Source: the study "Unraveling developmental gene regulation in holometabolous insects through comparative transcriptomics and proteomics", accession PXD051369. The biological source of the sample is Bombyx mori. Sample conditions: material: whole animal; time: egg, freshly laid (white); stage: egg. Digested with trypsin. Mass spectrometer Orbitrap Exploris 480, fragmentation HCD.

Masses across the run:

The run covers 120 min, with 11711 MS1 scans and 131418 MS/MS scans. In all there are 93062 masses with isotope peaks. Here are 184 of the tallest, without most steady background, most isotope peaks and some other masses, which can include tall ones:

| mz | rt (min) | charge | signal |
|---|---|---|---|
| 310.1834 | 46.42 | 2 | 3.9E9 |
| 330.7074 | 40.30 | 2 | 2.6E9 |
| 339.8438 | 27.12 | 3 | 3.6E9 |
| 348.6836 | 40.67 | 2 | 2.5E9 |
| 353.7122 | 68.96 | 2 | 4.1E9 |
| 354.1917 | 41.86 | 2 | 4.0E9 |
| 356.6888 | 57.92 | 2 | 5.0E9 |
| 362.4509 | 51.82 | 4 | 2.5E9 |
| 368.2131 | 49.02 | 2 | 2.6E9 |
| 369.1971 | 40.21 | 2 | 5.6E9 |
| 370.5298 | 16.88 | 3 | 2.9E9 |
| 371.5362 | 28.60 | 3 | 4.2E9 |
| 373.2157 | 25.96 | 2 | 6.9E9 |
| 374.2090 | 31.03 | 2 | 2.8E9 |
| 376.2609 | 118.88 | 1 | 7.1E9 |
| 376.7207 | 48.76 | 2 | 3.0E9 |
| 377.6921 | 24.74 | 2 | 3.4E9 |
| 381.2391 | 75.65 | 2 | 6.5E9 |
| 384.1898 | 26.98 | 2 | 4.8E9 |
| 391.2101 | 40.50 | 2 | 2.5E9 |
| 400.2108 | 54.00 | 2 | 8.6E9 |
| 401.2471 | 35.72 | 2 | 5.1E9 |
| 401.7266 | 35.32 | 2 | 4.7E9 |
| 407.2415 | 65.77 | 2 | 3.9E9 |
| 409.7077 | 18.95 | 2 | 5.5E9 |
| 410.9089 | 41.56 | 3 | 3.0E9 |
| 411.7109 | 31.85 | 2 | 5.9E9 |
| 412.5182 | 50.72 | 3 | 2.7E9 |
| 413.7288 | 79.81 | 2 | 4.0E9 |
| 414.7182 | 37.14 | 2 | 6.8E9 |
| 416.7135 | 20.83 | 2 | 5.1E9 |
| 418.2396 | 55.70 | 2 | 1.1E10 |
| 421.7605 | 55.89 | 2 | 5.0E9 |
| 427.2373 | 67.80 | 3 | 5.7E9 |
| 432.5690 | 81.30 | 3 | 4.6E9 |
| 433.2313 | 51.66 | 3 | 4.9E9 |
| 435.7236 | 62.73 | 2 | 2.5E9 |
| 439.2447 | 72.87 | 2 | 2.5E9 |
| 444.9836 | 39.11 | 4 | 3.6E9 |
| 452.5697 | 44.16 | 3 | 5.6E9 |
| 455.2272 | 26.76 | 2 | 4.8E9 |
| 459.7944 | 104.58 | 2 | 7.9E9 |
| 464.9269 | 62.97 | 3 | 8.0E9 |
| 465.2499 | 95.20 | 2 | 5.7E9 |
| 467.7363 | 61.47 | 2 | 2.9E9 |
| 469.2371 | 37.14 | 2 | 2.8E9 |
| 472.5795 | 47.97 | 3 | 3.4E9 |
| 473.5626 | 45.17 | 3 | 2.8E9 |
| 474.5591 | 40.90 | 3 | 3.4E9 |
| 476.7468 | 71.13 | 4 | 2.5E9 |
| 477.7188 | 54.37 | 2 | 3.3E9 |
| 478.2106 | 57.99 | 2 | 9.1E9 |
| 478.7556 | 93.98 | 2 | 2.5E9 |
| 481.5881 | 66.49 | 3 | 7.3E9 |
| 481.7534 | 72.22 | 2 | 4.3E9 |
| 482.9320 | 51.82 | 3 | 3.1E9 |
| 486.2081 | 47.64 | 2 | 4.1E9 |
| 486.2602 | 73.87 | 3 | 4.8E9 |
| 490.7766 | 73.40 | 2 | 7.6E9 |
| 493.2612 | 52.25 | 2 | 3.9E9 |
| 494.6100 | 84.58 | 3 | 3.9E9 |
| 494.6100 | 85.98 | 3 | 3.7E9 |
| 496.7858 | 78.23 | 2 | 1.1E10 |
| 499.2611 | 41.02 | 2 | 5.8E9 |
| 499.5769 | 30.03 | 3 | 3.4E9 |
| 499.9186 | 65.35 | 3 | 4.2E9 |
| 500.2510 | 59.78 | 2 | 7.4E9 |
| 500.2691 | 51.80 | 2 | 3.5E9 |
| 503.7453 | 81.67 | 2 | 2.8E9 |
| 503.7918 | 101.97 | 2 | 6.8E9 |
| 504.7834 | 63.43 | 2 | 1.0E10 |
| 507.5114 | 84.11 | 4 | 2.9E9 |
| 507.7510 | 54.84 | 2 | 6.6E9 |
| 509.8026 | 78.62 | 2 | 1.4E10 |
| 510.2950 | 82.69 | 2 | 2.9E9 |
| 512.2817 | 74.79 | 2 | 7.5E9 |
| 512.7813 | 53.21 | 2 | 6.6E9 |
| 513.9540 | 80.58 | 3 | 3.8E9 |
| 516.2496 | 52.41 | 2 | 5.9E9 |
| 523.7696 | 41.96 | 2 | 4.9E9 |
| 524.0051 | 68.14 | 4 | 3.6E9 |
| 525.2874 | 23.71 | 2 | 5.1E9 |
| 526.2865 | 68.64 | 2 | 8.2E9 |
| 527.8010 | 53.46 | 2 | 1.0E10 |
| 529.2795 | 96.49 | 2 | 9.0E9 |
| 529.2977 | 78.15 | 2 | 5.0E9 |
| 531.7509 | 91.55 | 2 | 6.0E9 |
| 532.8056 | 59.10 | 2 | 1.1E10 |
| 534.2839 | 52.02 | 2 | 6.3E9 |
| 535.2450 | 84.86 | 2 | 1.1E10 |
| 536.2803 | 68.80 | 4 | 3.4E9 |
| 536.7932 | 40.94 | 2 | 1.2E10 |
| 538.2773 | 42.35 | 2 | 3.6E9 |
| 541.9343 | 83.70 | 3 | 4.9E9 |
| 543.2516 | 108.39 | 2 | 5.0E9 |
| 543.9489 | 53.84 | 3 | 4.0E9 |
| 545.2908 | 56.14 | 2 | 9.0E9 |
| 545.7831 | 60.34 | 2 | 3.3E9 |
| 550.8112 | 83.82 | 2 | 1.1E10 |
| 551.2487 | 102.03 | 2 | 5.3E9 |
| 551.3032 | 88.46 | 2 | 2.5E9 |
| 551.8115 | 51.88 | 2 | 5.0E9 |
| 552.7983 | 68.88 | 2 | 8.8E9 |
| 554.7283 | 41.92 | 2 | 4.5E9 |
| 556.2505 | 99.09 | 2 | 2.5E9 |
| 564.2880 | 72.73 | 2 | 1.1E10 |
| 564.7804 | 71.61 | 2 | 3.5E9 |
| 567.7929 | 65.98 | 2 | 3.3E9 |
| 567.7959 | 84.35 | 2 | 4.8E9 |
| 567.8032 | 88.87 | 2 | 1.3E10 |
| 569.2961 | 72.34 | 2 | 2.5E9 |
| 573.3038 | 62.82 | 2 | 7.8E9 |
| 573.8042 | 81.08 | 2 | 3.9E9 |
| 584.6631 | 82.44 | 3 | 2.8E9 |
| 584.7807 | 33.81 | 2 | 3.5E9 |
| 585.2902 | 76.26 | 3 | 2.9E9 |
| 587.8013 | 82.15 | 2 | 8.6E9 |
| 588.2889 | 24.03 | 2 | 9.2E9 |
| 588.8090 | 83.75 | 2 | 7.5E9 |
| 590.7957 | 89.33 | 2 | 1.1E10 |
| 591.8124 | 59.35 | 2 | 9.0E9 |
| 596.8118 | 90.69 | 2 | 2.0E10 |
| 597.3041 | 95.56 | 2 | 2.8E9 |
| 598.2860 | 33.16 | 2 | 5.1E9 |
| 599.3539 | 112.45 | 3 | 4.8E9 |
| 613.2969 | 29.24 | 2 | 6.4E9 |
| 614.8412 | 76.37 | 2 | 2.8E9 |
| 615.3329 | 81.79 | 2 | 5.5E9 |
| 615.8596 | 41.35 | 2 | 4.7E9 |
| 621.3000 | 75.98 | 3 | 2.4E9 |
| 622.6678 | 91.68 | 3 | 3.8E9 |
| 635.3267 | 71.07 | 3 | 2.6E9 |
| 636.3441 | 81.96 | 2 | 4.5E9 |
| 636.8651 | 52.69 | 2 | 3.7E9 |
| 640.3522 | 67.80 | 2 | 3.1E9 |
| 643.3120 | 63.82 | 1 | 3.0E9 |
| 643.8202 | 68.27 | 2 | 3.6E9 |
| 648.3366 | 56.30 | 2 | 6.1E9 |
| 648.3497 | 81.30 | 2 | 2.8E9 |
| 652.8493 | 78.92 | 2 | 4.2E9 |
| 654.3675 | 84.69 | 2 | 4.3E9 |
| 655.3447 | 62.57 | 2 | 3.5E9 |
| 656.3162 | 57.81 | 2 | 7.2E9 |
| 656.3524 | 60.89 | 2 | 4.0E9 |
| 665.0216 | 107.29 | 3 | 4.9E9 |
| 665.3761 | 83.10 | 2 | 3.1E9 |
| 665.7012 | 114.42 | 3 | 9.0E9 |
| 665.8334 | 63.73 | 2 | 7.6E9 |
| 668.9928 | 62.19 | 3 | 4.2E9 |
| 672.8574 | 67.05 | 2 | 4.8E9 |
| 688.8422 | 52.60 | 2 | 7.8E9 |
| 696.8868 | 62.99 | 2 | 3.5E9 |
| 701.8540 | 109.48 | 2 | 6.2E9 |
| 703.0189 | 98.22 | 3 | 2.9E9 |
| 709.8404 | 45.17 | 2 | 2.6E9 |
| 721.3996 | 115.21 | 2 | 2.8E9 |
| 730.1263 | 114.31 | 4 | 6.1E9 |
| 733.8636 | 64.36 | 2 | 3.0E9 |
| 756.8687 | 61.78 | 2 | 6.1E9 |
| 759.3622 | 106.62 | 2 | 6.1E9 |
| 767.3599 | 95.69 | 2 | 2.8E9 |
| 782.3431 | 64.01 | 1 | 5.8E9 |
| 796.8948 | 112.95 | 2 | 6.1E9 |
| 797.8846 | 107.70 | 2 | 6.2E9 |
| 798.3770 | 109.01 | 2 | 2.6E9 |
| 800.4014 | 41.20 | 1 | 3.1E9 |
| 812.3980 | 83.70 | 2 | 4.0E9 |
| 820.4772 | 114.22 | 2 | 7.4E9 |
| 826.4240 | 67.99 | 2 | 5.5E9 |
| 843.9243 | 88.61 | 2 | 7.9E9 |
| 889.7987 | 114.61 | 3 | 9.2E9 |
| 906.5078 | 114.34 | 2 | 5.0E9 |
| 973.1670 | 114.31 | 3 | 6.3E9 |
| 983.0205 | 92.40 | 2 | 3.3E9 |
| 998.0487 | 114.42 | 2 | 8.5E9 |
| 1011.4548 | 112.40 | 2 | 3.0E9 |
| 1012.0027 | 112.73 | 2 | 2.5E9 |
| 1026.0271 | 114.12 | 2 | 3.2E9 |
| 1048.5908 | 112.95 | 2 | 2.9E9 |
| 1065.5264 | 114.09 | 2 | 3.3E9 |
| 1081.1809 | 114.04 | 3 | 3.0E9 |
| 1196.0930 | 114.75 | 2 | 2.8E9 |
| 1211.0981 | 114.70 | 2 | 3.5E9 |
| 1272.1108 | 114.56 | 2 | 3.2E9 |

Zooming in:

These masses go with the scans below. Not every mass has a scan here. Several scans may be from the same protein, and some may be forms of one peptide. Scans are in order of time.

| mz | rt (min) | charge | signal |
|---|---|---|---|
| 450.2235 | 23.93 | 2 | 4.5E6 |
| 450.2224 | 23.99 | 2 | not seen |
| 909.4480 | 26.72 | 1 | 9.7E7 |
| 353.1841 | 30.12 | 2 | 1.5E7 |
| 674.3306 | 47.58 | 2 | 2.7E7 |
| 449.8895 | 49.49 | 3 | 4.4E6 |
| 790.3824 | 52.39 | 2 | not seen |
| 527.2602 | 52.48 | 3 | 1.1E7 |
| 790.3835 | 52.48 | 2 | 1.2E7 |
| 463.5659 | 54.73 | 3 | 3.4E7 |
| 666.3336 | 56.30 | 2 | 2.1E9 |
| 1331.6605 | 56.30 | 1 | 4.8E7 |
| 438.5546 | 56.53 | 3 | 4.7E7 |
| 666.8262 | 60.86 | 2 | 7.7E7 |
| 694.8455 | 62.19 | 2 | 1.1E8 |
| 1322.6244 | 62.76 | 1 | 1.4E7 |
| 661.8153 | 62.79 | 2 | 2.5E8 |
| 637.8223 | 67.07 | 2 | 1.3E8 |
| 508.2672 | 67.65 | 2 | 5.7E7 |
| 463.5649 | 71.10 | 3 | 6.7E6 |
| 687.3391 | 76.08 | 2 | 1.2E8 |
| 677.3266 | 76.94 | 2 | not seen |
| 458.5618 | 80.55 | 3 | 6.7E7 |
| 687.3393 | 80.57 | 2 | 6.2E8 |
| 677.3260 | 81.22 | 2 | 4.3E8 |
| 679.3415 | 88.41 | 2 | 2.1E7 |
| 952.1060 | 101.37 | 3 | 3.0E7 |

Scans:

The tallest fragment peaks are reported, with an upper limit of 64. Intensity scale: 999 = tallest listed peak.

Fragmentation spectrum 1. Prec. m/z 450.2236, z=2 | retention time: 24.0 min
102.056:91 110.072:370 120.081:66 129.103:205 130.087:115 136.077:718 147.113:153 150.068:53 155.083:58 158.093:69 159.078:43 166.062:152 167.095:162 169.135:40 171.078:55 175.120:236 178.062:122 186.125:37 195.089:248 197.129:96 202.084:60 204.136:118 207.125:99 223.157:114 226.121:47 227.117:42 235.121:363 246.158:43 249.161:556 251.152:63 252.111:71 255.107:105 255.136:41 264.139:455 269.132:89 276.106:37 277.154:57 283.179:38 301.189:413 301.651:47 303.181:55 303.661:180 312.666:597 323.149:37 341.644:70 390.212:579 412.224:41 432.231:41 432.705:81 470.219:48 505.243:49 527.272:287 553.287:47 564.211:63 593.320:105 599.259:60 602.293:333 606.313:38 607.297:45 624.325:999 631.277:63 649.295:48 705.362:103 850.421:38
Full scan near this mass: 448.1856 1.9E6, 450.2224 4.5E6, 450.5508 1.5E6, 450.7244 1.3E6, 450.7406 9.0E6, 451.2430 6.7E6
Interpretation: GHGAFEPGK
Match confidence: confident, 99%
Competing matches: nothing close
Source protein: Egg-specific protein (693022, Q17219)
Peak identities: {"y3": 301.19, "Imm-H": 110.07, "b2": 195.09, "y1-H2O": 129.10, "a2": 167.10, "y1": 147.11, "y2": 204.14, "y1-NH3": 130.09, "y7": 705.36, "Imm-E": 102.06, "b3": 252.11, "Imm-F": 120.08, "b6": 599.26, "b5": 470.22, "y4-H2O": 412.22, "y3-H2O": 283.18, "y2-H2O": 186.13, "b4": 323.15}

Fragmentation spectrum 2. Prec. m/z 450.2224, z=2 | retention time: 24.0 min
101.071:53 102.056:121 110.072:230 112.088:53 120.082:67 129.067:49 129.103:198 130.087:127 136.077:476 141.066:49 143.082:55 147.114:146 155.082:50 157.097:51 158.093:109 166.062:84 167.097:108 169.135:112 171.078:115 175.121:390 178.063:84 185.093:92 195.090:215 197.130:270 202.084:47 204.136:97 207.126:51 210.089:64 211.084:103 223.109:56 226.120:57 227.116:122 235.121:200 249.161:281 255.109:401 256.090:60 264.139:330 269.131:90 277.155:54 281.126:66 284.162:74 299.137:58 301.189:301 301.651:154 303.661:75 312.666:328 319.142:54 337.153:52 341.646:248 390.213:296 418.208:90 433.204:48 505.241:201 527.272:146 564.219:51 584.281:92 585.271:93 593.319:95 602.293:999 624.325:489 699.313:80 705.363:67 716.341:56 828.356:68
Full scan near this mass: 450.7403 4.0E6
Same precursor as scan 1 and at about the same time. The peaks in common include that scan's b2, y1, y2, y3 and y7.
Interpretation: GHGAFEPGK
Match confidence: tentative, 60%
Competing matches: nothing close
Source protein: Egg-specific protein (693022, Q17219), if the peptide is right
Peak identities: {"y3": 301.19, "Imm-H": 110.07, "b2": 195.09, "y1-H2O": 129.10, "y1": 147.11, "y1-NH3": 130.09, "Imm-E": 102.06, "y2": 204.14, "y3-NH3": 284.16, "Imm-F": 120.08, "y7": 705.36}

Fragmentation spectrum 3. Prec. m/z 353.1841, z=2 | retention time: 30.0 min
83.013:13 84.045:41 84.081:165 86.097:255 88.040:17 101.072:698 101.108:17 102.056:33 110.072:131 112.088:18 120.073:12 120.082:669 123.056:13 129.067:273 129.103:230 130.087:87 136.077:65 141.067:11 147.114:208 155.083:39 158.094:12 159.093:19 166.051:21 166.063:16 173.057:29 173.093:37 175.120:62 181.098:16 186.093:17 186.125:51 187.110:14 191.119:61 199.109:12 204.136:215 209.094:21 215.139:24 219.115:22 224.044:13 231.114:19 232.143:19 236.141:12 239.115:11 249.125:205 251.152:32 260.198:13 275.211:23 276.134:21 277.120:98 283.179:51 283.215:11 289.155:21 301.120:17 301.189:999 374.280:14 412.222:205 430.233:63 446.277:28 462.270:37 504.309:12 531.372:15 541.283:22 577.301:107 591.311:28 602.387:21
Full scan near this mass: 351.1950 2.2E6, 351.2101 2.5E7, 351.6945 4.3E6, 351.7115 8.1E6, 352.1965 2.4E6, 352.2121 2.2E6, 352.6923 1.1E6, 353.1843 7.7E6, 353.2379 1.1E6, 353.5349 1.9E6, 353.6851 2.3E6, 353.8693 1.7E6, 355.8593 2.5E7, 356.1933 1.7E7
Relative to scan 1, the neutral mass is about 194.08 Da lighter. Shared peaks include scan 1's y1, y2 and y3. Moved by the same mass: that scan's b4 to 129.07 (b2 here), b5 to 276.13 (b3 here).
Interpretation: GAFEPGK
Match confidence: confident, 98%
Competing matches: nothing close
Source protein: Egg-specific protein (693022, Q17219)
Peak identities: {"y3": 301.19, "a2": 101.07, "Imm-F": 120.08, "b2": 129.07, "y1-H2O": 129.10, "y2": 204.14, "y1": 147.11, "internal FE-CO": 249.13, "y4-H2O": 412.22, "Imm-K-NH3": 84.08, "y5": 577.30, "internal FE": 277.12, "y1-NH3": 130.09, "y4": 430.23, "internal AF-CO": 191.12, "y2-H2O": 186.13, "y3-H2O": 283.18, "Imm-E-H2O": 84.05, "internal PG": 155.08, "Imm-E": 102.06, "internal AF": 219.12, "y5++": 289.16, "b3": 276.13, "Imm-K": 101.11, "y2-NH3": 187.11}

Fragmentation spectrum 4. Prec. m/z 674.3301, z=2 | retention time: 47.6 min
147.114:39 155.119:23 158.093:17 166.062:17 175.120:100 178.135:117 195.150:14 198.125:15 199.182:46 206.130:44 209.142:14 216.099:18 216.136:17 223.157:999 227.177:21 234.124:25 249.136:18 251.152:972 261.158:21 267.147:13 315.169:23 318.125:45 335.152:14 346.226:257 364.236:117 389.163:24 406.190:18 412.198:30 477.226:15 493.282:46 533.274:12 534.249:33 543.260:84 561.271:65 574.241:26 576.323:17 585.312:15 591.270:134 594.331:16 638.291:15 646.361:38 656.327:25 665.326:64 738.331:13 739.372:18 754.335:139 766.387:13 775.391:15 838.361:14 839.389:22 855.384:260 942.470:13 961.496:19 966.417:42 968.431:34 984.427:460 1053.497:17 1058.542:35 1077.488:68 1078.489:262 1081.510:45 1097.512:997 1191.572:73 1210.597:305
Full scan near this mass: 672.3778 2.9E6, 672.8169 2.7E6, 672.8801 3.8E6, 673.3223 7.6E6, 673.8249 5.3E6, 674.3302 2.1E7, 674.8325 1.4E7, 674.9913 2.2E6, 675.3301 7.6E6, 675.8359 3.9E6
Interpretation: no reliable match

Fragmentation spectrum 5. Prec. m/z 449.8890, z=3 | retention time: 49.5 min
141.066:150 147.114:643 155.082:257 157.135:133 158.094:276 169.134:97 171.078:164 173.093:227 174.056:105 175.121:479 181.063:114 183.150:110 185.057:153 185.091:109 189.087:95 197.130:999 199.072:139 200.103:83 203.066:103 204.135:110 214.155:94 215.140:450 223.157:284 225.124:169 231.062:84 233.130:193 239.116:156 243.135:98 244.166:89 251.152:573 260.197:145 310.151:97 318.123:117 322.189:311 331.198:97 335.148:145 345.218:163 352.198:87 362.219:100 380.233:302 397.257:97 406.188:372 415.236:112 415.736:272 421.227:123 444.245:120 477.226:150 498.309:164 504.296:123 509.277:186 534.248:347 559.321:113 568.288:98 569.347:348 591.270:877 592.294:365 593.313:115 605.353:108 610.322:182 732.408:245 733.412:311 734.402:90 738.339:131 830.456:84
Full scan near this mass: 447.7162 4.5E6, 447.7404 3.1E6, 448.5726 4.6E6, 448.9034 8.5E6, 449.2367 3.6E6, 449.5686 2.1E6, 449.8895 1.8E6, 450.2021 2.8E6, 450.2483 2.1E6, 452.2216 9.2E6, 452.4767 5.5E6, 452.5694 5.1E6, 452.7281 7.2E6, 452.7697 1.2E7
Interpretation: H[Oxidation]LIETFGGAAC[Carbamidomethyl]R
Match confidence: doubtful, 35%
Competing matches: nothing close
Source protein: Egg-specific protein (693022, Q17219), if the peptide is right
Peak identities: {"y6": 591.27, "y1": 175.12, "y3": 406.19, "y5": 534.25, "b3": 380.23, "y1-NH3": 158.09, "b4": 509.28, "b5": 610.32, "y4++": 239.12, "y4": 477.23, "y2": 335.15, "y7": 738.34, "y2-NH3": 318.12, "b3-H2O": 362.22, "internal GAA": 200.10}

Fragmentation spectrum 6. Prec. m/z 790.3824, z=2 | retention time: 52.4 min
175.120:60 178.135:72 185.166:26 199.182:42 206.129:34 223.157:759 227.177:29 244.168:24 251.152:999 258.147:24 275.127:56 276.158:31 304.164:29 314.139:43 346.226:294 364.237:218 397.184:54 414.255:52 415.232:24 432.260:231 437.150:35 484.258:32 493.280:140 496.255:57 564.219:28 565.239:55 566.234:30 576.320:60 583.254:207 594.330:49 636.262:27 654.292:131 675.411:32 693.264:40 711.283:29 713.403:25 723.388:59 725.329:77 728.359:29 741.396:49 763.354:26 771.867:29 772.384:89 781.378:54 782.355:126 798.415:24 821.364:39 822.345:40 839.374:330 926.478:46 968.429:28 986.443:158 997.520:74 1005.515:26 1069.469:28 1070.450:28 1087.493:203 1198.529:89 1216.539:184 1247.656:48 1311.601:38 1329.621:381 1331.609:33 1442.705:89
Interpretation: HLIETFGGAAC[Trioxidation]REK
Match confidence: fairly confident, 90%
Competing matches: nothing close
Source protein: Egg-specific protein (693022, Q17219)
Peak identities: {"b2": 251.15, "a2": 223.16, "y12": 1329.62, "y8": 839.37, "b3-H2O": 346.23, "y3": 432.26, "b3": 364.24, "y4": 583.25, "y10": 1087.49, "y11": 1216.54, "y9": 986.44, "b4": 493.28, "y5": 654.29, "y7": 782.36, "y11-H2O": 1198.53, "y13": 1442.71, "y6": 725.33, "b10": 997.52, "b5-H2O": 576.32, "b6-H2O": 723.39, "y4-H2O": 565.24, "precursor-H2O++": 781.38, "b6": 741.40, "b5": 594.33, "b9": 926.48, "internal LI-CO": 199.18, "y8-NH3": 822.35, "y8-H2O": 821.36, "y12-H2O": 1311.60, "internal C[Trioxidation]RE": 437.15, "y2": 276.16, "y4-NH3": 566.23, "internal LI": 227.18, "y9-H2O": 968.43, "a6": 713.40, "b7": 798.42, "y3-NH3": 415.23, "y2-H2O": 258.15}

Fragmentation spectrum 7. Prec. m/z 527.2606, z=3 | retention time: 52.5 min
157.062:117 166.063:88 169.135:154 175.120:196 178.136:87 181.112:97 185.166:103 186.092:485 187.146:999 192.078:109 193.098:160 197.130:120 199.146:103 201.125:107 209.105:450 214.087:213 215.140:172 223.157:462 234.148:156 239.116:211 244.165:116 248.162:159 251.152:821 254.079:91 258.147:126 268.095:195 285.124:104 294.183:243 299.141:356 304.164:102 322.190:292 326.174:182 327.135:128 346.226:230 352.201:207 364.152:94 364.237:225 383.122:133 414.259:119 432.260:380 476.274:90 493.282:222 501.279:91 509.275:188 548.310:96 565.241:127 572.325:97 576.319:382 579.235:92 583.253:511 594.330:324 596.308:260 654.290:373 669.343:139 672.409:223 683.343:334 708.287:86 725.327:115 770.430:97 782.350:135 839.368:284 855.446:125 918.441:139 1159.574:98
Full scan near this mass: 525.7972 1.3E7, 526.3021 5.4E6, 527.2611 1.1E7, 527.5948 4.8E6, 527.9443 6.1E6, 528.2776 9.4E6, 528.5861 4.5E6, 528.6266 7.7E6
The same neutral mass as scan 6, in a different charge state and at about the same time. Shared peaks include that scan's b4, b5, y3, y4, y5, y6, y7 and y8.
Interpretation: HLIETFGGAAC[Trioxidation]REK
Match confidence: fairly confident, 85%
Competing matches: nothing close
Source protein: Egg-specific protein (693022, Q17219)
Peak identities: {"b2": 251.15, "y4": 583.25, "a2": 223.16, "b5-H2O": 576.32, "y3": 432.26, "y5": 654.29, "b5": 594.33, "y8": 839.37, "b3-H2O": 346.23, "b3": 364.24, "b4": 493.28, "y7": 782.35, "y4-H2O": 565.24, "y2-H2O": 258.15, "b8": 855.45, "y6": 725.33}

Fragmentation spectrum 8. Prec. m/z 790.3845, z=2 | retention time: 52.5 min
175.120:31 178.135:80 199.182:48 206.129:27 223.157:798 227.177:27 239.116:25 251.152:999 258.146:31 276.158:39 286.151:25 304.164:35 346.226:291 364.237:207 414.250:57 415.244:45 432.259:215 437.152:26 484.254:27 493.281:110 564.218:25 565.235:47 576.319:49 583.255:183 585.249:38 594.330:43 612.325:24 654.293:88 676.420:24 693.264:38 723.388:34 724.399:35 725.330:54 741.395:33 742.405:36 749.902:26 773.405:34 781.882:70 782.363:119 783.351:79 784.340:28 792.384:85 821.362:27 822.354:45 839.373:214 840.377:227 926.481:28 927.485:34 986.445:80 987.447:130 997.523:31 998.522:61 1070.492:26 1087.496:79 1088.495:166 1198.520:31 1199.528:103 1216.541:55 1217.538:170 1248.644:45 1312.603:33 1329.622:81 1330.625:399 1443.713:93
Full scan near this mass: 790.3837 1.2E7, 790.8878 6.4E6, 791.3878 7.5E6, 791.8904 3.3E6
The same precursor as scan 6 and at about the same time. Shared peaks include scan 6's y4, y5, y6, y8, y9, y10, y11 and y12.
Interpretation: HLIETFGGAAC[Trioxidation]REK
Match confidence: fairly confident, 90%
Competing matches: nothing close
Source protein: Egg-specific protein (693022, Q17219)
Peak identities: {"b2": 251.15, "a2": 223.16, "b3-H2O": 346.23, "y8 isotope": 840.38, "y3": 432.26, "y8": 839.37, "b3": 364.24, "y4": 583.26, "b4": 493.28, "y5": 654.29, "y12": 1329.62, "y9": 986.45, "y10": 1087.50, "y3-H2O": 414.25, "y11": 1216.54, "y6": 725.33, "b5-H2O": 576.32, "internal LI-CO": 199.18, "y8-NH3": 822.35, "b5": 594.33, "y2": 276.16, "b6-H2O": 723.39, "b6": 741.40, "y12-NH3": 1312.60, "b10": 997.52, "y11-H2O": 1198.52, "y2-H2O": 258.15, "b9": 926.48, "y8-H2O": 821.36, "internal LI": 227.18, "internal RE": 286.15}

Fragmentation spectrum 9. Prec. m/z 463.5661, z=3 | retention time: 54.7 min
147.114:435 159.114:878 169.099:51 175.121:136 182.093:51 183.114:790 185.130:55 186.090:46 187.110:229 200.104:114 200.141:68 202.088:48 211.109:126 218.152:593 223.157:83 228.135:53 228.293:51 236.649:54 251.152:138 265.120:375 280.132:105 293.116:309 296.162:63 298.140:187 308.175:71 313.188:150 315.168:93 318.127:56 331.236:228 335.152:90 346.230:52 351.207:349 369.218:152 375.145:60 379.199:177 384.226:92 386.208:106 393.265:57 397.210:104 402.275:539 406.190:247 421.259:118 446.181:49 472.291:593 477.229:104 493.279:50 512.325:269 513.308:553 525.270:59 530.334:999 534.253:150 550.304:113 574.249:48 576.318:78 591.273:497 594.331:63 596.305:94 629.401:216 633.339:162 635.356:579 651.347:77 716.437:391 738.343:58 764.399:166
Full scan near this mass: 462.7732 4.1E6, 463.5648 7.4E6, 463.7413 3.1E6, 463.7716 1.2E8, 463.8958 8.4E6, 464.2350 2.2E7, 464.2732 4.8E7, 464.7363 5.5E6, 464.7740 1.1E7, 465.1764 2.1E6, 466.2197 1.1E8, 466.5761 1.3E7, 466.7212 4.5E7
Interpretation: H[Carbamidomethyl]LIETFGGAAC[Carbamidomethyl]R
Match confidence: tentative, 45%
Competing matches: [Carbamidomethyl]-HLIETFGGAAC[Carbamidomethyl]R - doubtful, 20%
Source protein: Egg-specific protein (693022, Q17219), if the peptide is right
Peak identities under the best match: {"y6": 591.27, "y3": 406.19, "b5-H2O": 633.34, "y5": 534.25, "y1": 175.12, "b3": 421.26, "b4": 550.30, "y4": 477.23, "y2": 335.15, "b5": 651.35, "b2": 308.18, "y7": 738.34, "a3": 393.27, "y2-NH3": 318.13, "y6-NH3": 574.25}

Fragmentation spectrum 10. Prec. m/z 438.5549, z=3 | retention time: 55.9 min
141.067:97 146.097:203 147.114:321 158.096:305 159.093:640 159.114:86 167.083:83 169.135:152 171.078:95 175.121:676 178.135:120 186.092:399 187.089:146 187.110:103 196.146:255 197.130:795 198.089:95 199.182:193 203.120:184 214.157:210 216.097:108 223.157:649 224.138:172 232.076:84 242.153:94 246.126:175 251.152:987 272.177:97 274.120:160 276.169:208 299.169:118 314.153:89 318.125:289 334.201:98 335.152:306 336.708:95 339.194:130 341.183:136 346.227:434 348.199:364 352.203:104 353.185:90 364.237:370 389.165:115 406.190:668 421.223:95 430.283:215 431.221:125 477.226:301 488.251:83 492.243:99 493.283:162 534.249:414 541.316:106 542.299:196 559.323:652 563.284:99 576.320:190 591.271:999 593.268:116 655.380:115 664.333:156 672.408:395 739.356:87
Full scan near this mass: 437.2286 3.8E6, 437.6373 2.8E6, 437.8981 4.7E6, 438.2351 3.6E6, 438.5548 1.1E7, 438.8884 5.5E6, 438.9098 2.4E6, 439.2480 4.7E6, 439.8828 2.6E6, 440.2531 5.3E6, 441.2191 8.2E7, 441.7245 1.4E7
Relative to scan 6, this peptide measures about 266.11 Da lighter. Recurring here: scan 6's b2, b3 and b4.
Interpretation: HLIET[Dehydrated]FGGAAC[Carbamidomethyl]R
Match confidence: fairly confident, 85%
Competing matches: nothing close
Source protein: Egg-specific protein (693022, Q17219)
Peak identities: {"y6": 591.27, "b2": 251.15, "y1": 175.12, "y3": 406.19, "a2": 223.16, "b3-H2O": 346.23, "y5": 534.25, "b3": 364.24, "y2": 335.15, "y4": 477.23, "y2-NH3": 318.13, "b5": 576.32, "b4": 493.28, "y3-NH3": 389.17, "internal AC[Carbamidomethyl]": 232.08}

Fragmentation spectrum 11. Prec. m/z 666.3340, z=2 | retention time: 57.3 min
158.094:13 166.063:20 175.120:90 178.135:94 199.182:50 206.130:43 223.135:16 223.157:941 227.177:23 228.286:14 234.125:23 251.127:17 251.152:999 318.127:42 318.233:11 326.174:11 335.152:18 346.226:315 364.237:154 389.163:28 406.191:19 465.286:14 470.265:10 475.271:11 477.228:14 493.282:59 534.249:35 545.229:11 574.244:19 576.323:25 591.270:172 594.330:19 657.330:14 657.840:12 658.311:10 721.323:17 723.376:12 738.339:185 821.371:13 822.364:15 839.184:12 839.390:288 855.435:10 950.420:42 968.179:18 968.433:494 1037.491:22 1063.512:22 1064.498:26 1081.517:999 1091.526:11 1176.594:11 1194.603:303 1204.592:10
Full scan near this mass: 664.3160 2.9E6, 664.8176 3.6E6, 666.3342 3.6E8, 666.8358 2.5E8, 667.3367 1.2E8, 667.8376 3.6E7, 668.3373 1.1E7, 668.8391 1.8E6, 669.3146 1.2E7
Against scan 10, the neutral mass is about 18.01 Da heavier. Recurring here: that scan's b3, b4, y1, y2, y3, y4, y5 and y6. Shifted by that mass: that scan's b5 to 594.33.
Interpretation: HLIETFGGAAC[Carbamidomethyl]R
Match confidence: confident, 99%
Competing matches: nothing close
Source protein: Egg-specific protein (693022, Q17219)
Peak identities: {"b2": 251.15, "y10": 1081.52, "a2": 223.16, "y9": 968.43, "b3-H2O": 346.23, "y11": 1194.60, "y8": 839.39, "y7": 738.34, "y6": 591.27, "b3": 364.24, "y1": 175.12, "b4": 493.28, "internal LI-CO": 199.18, "y9-H2O": 950.42, "y2-NH3": 318.13, "y5": 534.25, "y3-NH3": 389.16, "y10-NH3": 1064.50, "b5-H2O": 576.32, "internal LI": 227.18, "y10-H2O": 1063.51, "y6-NH3": 574.24, "y3": 406.19, "b5": 594.33, "y2": 335.15, "y8-NH3": 822.36, "a4": 465.29, "precursor-H2O++": 657.33, "y4": 477.23, "y8-H2O": 821.37, "y1-NH3": 158.09, "y11-H2O": 1176.59, "b4-H2O": 475.27, "b8": 855.44}

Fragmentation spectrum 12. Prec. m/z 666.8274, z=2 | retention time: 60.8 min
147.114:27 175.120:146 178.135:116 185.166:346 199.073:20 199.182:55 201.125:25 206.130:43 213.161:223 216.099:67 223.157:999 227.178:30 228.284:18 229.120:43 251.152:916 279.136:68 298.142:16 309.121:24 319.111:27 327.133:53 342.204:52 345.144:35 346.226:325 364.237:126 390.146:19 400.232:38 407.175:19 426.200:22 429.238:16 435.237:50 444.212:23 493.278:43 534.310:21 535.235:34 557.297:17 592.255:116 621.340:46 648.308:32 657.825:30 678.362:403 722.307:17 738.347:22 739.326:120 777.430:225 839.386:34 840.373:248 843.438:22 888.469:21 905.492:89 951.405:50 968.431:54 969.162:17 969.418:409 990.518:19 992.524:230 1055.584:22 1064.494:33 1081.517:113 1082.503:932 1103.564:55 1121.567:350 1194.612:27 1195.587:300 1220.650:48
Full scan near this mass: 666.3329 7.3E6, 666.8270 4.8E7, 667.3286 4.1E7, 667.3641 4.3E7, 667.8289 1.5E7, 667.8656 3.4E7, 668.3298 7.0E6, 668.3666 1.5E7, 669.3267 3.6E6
Interpretation: unidentified

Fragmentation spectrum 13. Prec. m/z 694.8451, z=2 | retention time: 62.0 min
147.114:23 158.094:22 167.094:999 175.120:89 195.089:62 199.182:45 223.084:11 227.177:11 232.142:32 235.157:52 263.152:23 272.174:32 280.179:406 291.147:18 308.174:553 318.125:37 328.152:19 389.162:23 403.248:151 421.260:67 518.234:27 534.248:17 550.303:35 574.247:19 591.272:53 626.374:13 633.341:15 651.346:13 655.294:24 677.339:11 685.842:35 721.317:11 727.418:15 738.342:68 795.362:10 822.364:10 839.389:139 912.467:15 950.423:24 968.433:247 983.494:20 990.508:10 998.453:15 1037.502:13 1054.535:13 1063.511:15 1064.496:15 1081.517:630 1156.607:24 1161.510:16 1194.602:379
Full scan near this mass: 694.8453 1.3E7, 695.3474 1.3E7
Compared with scan 11, the neutral mass is about 57.02 Da heavier. Recurring here: scan 11's y1, y5, y6, y7, y8, y9, y10 and y11. Shifted by that mass: that scan's b2 to 308.17, b3 to 421.26, b4 to 550.30, b5 to 651.35, b8 to 912.47.
Interpretation: H[Carbamidomethyl]LIETFGGAAC[Carbamidomethyl]R
Match confidence: leaning, 80%
Competing matches: [Carbamidomethyl]-HLIETFGGAAC[Carbamidomethyl]R - doubtful, 10%
Source protein: Egg-specific protein (693022, Q17219)
Peak identities under the best match: {"a1": 167.09, "y10": 1081.52, "b2": 308.17, "a2": 280.18, "y11": 1194.60, "y9": 968.43, "b3-H2O": 403.25, "y8": 839.39, "y1": 175.12, "y7": 738.34, "b3": 421.26, "y6": 591.27, "internal LI-CO": 199.18, "y2-NH3": 318.13, "b4": 550.30, "precursor-H2O++": 685.84, "y9-H2O": 950.42, "y3-NH3": 389.16, "y1-NH3": 158.09, "b9": 983.49, "y6-NH3": 574.25, "y5": 534.25, "b5-H2O": 633.34, "y10-H2O": 1063.51, "b8": 912.47, "y10-NH3": 1064.50, "b10": 1054.54, "b5": 651.35, "internal LI": 227.18, "y7-NH3": 721.32, "y8-NH3": 822.36}

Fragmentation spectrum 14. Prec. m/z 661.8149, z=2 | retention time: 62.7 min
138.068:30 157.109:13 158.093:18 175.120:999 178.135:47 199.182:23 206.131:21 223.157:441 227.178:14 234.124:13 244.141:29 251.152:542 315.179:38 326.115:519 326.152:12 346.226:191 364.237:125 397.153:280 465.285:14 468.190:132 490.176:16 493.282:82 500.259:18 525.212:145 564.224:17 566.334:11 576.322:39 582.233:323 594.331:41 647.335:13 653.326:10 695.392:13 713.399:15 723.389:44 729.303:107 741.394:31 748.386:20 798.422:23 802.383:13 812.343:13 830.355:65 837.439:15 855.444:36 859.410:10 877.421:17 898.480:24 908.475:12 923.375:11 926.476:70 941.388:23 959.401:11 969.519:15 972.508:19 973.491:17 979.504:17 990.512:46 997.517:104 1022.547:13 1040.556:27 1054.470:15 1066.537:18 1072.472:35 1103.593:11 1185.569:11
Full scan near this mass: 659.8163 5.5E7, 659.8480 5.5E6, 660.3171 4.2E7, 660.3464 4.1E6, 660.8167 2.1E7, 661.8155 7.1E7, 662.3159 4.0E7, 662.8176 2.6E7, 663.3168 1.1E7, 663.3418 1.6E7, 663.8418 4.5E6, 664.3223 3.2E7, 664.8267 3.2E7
Relative to scan 11, this peptide measures about 9.04 Da lighter. The peaks in common include that scan's b2, b3, b4, b5, b8 and y1. Shifted by that mass: scan 11's y2 to 326.12, y3 to 397.15, y4 to 468.19, y5 to 525.21, y6 to 582.23.
Interpretation: HLIETFGGAAC[Trioxidation]R
Match confidence: fairly confident, 90%
Competing matches: nothing close
Source protein: Egg-specific protein (693022, Q17219)
Peak identities: {"y1": 175.12, "b2": 251.15, "y2": 326.12, "a2": 223.16, "y6": 582.23, "y3": 397.15, "b3-H2O": 346.23, "y5": 525.21, "y4": 468.19, "b3": 364.24, "y7": 729.30, "b10": 997.52, "b4": 493.28, "b9": 926.48, "y8": 830.36, "b6-H2O": 723.39, "b5": 594.33, "b5-H2O": 576.32, "b8": 855.44, "y10": 1072.47, "b6": 741.39, "a9": 898.48, "internal LI-CO": 199.18, "y9-H2O": 941.39, "b7": 798.42, "y1-NH3": 158.09, "b10-H2O": 979.50, "a10": 969.52, "b8-H2O": 837.44, "y10-H2O": 1054.47, "a6": 713.40, "a4": 465.29, "internal LI": 227.18, "y8-H2O": 812.34, "y1-H2O": 157.11, "b9-H2O": 908.48, "a5": 566.33, "y11": 1185.57, "y9": 959.40}

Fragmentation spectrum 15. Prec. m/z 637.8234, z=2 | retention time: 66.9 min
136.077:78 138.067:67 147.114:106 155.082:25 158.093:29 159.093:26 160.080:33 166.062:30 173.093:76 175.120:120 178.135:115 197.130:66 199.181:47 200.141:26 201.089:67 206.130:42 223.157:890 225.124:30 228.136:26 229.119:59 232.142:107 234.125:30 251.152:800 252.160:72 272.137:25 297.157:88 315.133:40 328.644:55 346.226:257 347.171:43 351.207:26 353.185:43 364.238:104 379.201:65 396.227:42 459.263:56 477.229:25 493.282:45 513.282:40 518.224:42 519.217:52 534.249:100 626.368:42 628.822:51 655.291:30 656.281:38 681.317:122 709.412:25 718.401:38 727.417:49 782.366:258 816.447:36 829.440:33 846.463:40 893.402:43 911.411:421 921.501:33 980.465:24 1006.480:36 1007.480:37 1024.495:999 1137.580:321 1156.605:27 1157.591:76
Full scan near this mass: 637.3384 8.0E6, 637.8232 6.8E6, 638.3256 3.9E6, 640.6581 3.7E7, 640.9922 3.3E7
Against scan 11, the neutral mass is about 57.02 Da lighter. The peaks in common include that scan's b2, b3, b4 and y1. Shifted by that mass: that scan's y5 to 477.23, y6 to 534.25, y7 to 681.32, y8 to 782.37, y9 to 911.41.
Interpretation: HLIETFGGAACR
Match confidence: confident, 99%
Competing matches: nothing close
Source protein: Egg-specific protein (693022, Q17219)
Peak identities: {"y10": 1024.50, "a2": 223.16, "b2": 251.15, "y9": 911.41, "y11": 1137.58, "y8": 782.37, "b3-H2O": 346.23, "y7": 681.32, "y1": 175.12, "b3": 364.24, "y6": 534.25, "precursor-H2O++": 628.82, "b4": 493.28, "y9-H2O": 893.40, "y10-H2O isotope": 1007.48, "y10-H2O": 1006.48, "y1-NH3": 158.09, "y5": 477.23}

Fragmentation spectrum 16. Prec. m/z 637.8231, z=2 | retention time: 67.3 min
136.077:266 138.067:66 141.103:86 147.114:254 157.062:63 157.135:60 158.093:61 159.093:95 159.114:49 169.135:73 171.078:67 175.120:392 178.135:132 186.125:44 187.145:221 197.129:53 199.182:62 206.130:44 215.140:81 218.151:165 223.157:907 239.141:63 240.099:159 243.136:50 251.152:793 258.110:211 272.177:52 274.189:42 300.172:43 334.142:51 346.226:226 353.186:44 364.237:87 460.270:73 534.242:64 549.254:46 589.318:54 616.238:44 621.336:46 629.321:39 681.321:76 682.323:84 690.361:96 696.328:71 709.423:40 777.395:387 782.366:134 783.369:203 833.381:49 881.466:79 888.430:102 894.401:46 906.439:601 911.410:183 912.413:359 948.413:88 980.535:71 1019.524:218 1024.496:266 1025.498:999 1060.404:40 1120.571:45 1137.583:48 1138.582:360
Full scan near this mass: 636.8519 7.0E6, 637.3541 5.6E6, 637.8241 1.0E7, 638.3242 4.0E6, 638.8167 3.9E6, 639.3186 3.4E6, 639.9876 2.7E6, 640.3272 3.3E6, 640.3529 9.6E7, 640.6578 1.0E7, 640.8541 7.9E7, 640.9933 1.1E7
The same precursor as scan 15 and at about the same time. Shared peaks include scan 15's b2, b3, y1, y7, y8, y9, y10 and y11.
Interpretation: HLIETFGGAACR
Match confidence: confident, 99%
Competing matches: nothing close
Source protein: Egg-specific protein (693022, Q17219)
Peak identities: {"a2": 223.16, "b2": 251.15, "y1": 175.12, "y10": 1024.50, "b3-H2O": 346.23, "y9": 911.41, "y8": 782.37, "b3": 364.24, "y7": 681.32, "y1-NH3": 158.09, "y11": 1137.58}

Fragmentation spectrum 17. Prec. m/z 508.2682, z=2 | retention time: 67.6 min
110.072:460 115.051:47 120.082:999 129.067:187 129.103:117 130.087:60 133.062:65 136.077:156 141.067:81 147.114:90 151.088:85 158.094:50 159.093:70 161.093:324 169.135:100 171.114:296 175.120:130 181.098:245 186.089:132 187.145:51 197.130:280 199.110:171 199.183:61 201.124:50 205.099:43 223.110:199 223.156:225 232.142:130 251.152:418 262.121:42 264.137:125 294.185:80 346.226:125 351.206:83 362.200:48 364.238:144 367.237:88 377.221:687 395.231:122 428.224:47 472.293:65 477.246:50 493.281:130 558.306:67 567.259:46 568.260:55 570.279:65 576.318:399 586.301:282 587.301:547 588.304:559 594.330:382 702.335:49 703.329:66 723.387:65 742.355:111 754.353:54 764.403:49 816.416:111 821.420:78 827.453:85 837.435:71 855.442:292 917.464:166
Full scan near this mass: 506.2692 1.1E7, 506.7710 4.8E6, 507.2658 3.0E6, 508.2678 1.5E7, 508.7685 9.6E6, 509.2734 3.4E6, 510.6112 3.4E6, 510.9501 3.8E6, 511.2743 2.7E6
Against scan 15, the neutral mass is about 259.11 Da lighter. Recurring here: scan 15's b2, b3 and b4.
Interpretation: HLIETFGGAA
Match confidence: confident, 98%
Competing matches: nothing close
Source protein: Egg-specific protein (693022, Q17219)
Peak identities: {"Imm-F": 120.08, "Imm-H": 110.07, "b2": 251.15, "b5-H2O": 576.32, "b5": 594.33, "y2": 161.09, "b8": 855.44, "a2": 223.16, "b3": 364.24, "internal GGA": 186.09, "b4": 493.28, "b3-H2O": 346.23, "a8": 827.45, "b8-H2O": 837.44, "b6-H2O": 723.39, "b6-H2O++": 362.20, "b8++": 428.22, "internal FGG": 262.12}

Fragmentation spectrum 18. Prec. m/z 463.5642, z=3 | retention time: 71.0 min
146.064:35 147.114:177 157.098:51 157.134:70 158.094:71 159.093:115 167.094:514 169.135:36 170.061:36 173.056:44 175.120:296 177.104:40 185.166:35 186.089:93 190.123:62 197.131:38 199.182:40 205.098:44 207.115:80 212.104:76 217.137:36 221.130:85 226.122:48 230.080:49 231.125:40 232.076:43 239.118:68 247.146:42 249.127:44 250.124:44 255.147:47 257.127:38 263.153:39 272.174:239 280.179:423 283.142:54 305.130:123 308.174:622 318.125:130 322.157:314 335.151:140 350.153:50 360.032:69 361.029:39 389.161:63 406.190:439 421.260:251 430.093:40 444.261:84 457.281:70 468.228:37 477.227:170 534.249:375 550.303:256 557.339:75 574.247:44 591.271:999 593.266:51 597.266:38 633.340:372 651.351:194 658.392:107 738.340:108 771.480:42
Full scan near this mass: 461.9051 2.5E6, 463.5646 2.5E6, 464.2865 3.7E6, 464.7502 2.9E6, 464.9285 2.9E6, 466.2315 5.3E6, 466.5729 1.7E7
Interpretation: H[Carbamidomethyl]LIETFGGAAC[Carbamidomethyl]R
Match confidence: tentative, 45%
Competing matches: [Carbamidomethyl]-HLIETFGGAAC[Carbamidomethyl]R - doubtful, 25%
Source protein: Egg-specific protein (693022, Q17219), if the peptide is right
Peak identities under the best match: {"y6": 591.27, "b2": 308.17, "a1": 167.09, "y3": 406.19, "a2": 280.18, "y5": 534.25, "b5-H2O": 633.34, "y1": 175.12, "b4": 550.30, "b3": 421.26, "b5": 651.35, "y4": 477.23, "y2": 335.15, "y2-NH3": 318.13, "y7": 738.34, "internal GGA": 186.09, "internal TF-CO": 221.13, "y1-NH3": 158.09, "y4++": 239.12, "y3-NH3": 389.16, "y6-NH3": 574.25, "internal TF": 249.13, "internal FG": 205.10, "internal AC[Carbamidomethyl]": 232.08, "internal FG-CO": 177.10, "internal GGAA": 257.13}

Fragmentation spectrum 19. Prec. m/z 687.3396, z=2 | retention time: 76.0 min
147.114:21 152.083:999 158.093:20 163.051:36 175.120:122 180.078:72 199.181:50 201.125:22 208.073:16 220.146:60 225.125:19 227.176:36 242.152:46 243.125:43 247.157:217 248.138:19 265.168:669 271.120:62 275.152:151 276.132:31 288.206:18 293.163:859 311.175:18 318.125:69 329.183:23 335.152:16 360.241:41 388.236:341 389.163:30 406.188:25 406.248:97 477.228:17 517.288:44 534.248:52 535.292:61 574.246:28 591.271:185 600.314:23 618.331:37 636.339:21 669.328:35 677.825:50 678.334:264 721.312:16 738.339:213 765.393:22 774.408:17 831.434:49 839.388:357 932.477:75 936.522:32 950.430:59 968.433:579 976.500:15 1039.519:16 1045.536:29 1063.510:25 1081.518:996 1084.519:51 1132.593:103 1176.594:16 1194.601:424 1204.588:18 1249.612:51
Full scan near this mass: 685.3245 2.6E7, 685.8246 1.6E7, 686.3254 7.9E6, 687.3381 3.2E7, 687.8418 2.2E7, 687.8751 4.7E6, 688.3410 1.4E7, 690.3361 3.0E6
Relative to scan 11, the neutral mass is about 42.01 Da heavier. Recurring here: that scan's y4, y5, y6, y7, y8, y9, y10 and y11. Shifted by that mass: that scan's b2 to 293.16, b3 to 406.25, b4 to 535.29, b5 to 636.34.
Interpretation: [Acetyl]-HLIETFGGAAC[Carbamidomethyl]R
Match confidence: fairly confident, 85%
Competing matches: nothing close
Source protein: Egg-specific protein (693022, Q17219)
Peak identities: {"a1": 152.08, "y10": 1081.52, "b2": 293.16, "a2": 265.17, "y9": 968.43, "y11": 1194.60, "y8": 839.39, "b3-H2O": 388.24, "precursor-H2O++": 678.33, "y7": 738.34, "y6": 591.27, "b2-H2O": 275.15, "y1": 175.12, "b3": 406.25, "b1": 180.08, "y2-NH3": 318.13, "b4": 535.29, "y9-H2O": 950.43, "y5": 534.25, "internal LI-CO": 199.18, "b5-H2O": 618.33, "internal LI": 227.18, "y3-NH3": 389.16, "y6-NH3": 574.25, "y3": 406.19, "y10-H2O": 1063.51, "b6-H2O": 765.39, "b5": 636.34, "y1-NH3": 158.09, "y4": 477.23, "b10": 1039.52, "y2": 335.15, "y7-NH3": 721.31, "y11-H2O": 1176.59}

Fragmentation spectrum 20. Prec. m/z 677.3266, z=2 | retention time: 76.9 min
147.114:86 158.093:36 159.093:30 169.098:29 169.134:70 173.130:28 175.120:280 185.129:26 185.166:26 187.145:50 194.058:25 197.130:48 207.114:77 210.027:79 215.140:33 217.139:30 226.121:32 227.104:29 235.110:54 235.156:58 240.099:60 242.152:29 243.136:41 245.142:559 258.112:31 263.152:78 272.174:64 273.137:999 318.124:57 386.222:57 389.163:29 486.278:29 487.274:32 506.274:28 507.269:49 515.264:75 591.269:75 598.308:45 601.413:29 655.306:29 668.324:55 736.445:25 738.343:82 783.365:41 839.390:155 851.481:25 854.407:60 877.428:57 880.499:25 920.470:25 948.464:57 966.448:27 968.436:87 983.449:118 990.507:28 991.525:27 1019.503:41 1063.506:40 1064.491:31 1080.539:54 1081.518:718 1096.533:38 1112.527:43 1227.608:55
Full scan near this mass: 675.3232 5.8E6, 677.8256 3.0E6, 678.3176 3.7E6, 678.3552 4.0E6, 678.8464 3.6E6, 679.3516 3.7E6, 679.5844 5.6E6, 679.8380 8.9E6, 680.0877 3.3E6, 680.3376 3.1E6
Interpretation: no reliable match

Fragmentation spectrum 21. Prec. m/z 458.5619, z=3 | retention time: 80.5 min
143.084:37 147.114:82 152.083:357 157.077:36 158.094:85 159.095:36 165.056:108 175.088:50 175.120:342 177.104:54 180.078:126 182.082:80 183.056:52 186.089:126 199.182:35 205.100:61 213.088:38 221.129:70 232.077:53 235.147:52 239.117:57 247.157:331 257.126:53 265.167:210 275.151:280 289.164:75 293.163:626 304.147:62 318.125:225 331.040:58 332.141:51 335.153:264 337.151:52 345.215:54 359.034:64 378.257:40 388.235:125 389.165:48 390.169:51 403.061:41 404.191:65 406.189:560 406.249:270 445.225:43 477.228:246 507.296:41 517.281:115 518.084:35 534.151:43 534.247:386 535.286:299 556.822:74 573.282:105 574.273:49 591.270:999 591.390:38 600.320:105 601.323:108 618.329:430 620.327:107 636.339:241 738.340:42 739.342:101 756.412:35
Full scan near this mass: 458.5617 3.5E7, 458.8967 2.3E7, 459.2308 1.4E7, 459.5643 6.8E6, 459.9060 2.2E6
The same neutral mass as scan 19, in a different charge state, but 5 min later. Shared peaks include scan 19's b5, y1, y2, y3, y4, y5, y6 and y7.
Interpretation: [Acetyl]-HLIETFGGAAC[Carbamidomethyl]R
Match confidence: fairly confident, 90%
Competing matches: nothing close
Source protein: Egg-specific protein (693022, Q17219)
Peak identities: {"y6": 591.27, "b2": 293.16, "y3": 406.19, "b5-H2O": 618.33, "y5": 534.25, "a1": 152.08, "y1": 175.12, "b4": 535.29, "b2-H2O": 275.15, "b3": 406.25, "y2": 335.15, "y4": 477.23, "b5": 636.34, "y2-NH3": 318.13, "a2": 265.17, "b1": 180.08, "internal GGA": 186.09, "b3-H2O": 388.24, "b4-H2O": 517.28, "y1-NH3": 158.09, "internal FG": 205.10, "y4++": 239.12, "internal FG-CO": 177.10, "internal GGAA": 257.13, "internal AC[Carbamidomethyl]": 232.08, "y3-NH3": 389.17, "y7": 738.34, "a4": 507.30, "internal AA": 143.08}

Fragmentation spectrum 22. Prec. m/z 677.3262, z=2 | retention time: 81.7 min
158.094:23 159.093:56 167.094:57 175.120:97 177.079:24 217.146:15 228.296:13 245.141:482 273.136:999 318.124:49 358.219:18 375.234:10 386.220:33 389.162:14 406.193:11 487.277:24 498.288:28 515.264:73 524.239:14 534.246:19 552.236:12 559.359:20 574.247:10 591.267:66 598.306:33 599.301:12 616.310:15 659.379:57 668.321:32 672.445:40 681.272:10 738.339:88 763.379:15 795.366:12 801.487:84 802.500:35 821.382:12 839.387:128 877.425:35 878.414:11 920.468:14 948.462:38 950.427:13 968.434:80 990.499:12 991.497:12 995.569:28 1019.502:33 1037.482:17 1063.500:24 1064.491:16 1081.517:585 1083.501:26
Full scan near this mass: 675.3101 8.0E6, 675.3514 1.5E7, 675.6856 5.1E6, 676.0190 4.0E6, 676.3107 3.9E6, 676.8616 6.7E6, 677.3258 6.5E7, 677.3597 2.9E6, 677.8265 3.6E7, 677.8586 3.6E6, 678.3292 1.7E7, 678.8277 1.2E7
Interpretation: no confident match

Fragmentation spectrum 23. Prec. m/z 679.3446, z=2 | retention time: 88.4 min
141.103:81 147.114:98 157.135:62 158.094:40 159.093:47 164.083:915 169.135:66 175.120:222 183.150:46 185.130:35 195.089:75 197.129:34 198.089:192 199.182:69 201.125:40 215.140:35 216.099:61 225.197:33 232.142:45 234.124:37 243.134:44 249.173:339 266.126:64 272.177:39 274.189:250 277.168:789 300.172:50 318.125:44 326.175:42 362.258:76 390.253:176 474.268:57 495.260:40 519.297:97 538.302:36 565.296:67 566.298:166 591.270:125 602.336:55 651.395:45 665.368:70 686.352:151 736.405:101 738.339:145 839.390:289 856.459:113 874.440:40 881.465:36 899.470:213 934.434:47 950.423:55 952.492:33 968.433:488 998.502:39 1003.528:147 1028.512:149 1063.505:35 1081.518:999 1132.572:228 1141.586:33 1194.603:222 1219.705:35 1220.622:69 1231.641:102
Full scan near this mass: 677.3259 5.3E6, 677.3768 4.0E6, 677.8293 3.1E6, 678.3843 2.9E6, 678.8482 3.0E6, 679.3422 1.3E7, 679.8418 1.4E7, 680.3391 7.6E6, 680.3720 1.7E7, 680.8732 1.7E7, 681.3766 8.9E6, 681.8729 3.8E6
Compared with scan 11, the neutral mass is about 26.02 Da heavier. Recurring here: that scan's y1, y6, y7, y8, y9, y10 and y11. Moved by the same mass: scan 11's b2 to 277.17, b3 to 390.25, b4 to 519.30, b8 to 881.47.
Interpretation: [Delta:H(2)C(2)]-HLIETFGGAAC[Carbamidomethyl]R
Match confidence: fairly confident, 90%
Competing matches: nothing close
Source protein: Egg-specific protein (693022, Q17219)
Peak identities: {"y10": 1081.52, "b1": 164.08, "b2": 277.17, "y9": 968.43, "a2": 249.17, "y8": 839.39, "y11": 1194.60, "y1": 175.12, "b3": 390.25, "y7": 738.34, "y6": 591.27, "b4": 519.30, "a3": 362.26, "y9-H2O": 950.42, "b5-H2O": 602.34, "internal IE": 243.13, "y2-NH3": 318.13, "y1-NH3": 158.09, "b8": 881.47, "y10-H2O": 1063.51, "internal IE-CO": 215.14, "b9": 952.49}

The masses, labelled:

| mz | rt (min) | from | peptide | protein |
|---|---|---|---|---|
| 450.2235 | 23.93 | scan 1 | GHGAFEPGK | Egg-specific protein (Q17219) |
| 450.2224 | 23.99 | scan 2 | GHGAFEPGK (uncertain) | Egg-specific protein (Q17219), if the peptide is right |
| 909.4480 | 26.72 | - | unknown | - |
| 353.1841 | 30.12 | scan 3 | GAFEPGK | Egg-specific protein (Q17219) |
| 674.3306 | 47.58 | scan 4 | unknown | - |
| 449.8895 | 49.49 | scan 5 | H[Oxidation]LIETFGGAAC[Carbamidomethyl]R (only a guess) | Egg-specific protein (Q17219), if the peptide is right |
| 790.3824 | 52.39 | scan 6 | HLIETFGGAAC[Trioxidation]REK | Egg-specific protein (Q17219) |
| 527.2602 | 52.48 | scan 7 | HLIETFGGAAC[Trioxidation]REK | Egg-specific protein (Q17219) |
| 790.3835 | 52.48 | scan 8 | HLIETFGGAAC[Trioxidation]REK | Egg-specific protein (Q17219) |
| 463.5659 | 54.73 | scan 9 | H[Carbamidomethyl]LIETFGGAAC[Carbamidomethyl]R (only a guess) | Egg-specific protein (Q17219), if the peptide is right |
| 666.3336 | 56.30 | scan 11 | HLIETFGGAAC[Carbamidomethyl]R | Egg-specific protein (Q17219) |
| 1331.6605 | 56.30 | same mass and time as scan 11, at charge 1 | HLIETFGGAAC[Carbamidomethyl]R | Egg-specific protein (Q17219) |
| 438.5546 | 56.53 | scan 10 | HLIET[Dehydrated]FGGAAC[Carbamidomethyl]R | Egg-specific protein (Q17219) |
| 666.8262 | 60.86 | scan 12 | unknown | - |
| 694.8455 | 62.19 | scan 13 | H[Carbamidomethyl]LIETFGGAAC[Carbamidomethyl]R (site uncertain) | Egg-specific protein (Q17219) |
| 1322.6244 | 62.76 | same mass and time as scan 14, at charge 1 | HLIETFGGAAC[Trioxidation]R | Egg-specific protein (Q17219) |
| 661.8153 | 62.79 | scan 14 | HLIETFGGAAC[Trioxidation]R | Egg-specific protein (Q17219) |
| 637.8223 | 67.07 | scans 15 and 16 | HLIETFGGAACR | Egg-specific protein (Q17219) |
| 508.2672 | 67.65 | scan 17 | HLIETFGGAA | Egg-specific protein (Q17219) |
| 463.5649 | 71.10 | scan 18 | H[Carbamidomethyl]LIETFGGAAC[Carbamidomethyl]R (only a guess) | Egg-specific protein (Q17219), if the peptide is right |
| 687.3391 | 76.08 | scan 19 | [Acetyl]-HLIETFGGAAC[Carbamidomethyl]R | Egg-specific protein (Q17219) |
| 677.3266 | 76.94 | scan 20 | unknown | - |
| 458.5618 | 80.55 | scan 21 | [Acetyl]-HLIETFGGAAC[Carbamidomethyl]R | Egg-specific protein (Q17219) |
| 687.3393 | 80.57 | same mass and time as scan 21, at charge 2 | [Acetyl]-HLIETFGGAAC[Carbamidomethyl]R | Egg-specific protein (Q17219) |
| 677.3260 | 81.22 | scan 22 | unknown | - |
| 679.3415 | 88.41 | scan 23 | [Delta:H(2)C(2)]-HLIETFGGAAC[Carbamidomethyl]R | Egg-specific protein (Q17219) |
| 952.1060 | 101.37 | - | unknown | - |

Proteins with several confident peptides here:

- Scans 1, 3, 6, 7, 8, 10, 11, 13, 14, 15, 16, 17, 19, 21 and 23: 5 peptides of Egg-specific protein (693022, Q17219). These scans cover residues 386-408 of its 559 residues. Scans 2, 5, 9 and 18 may belong here too.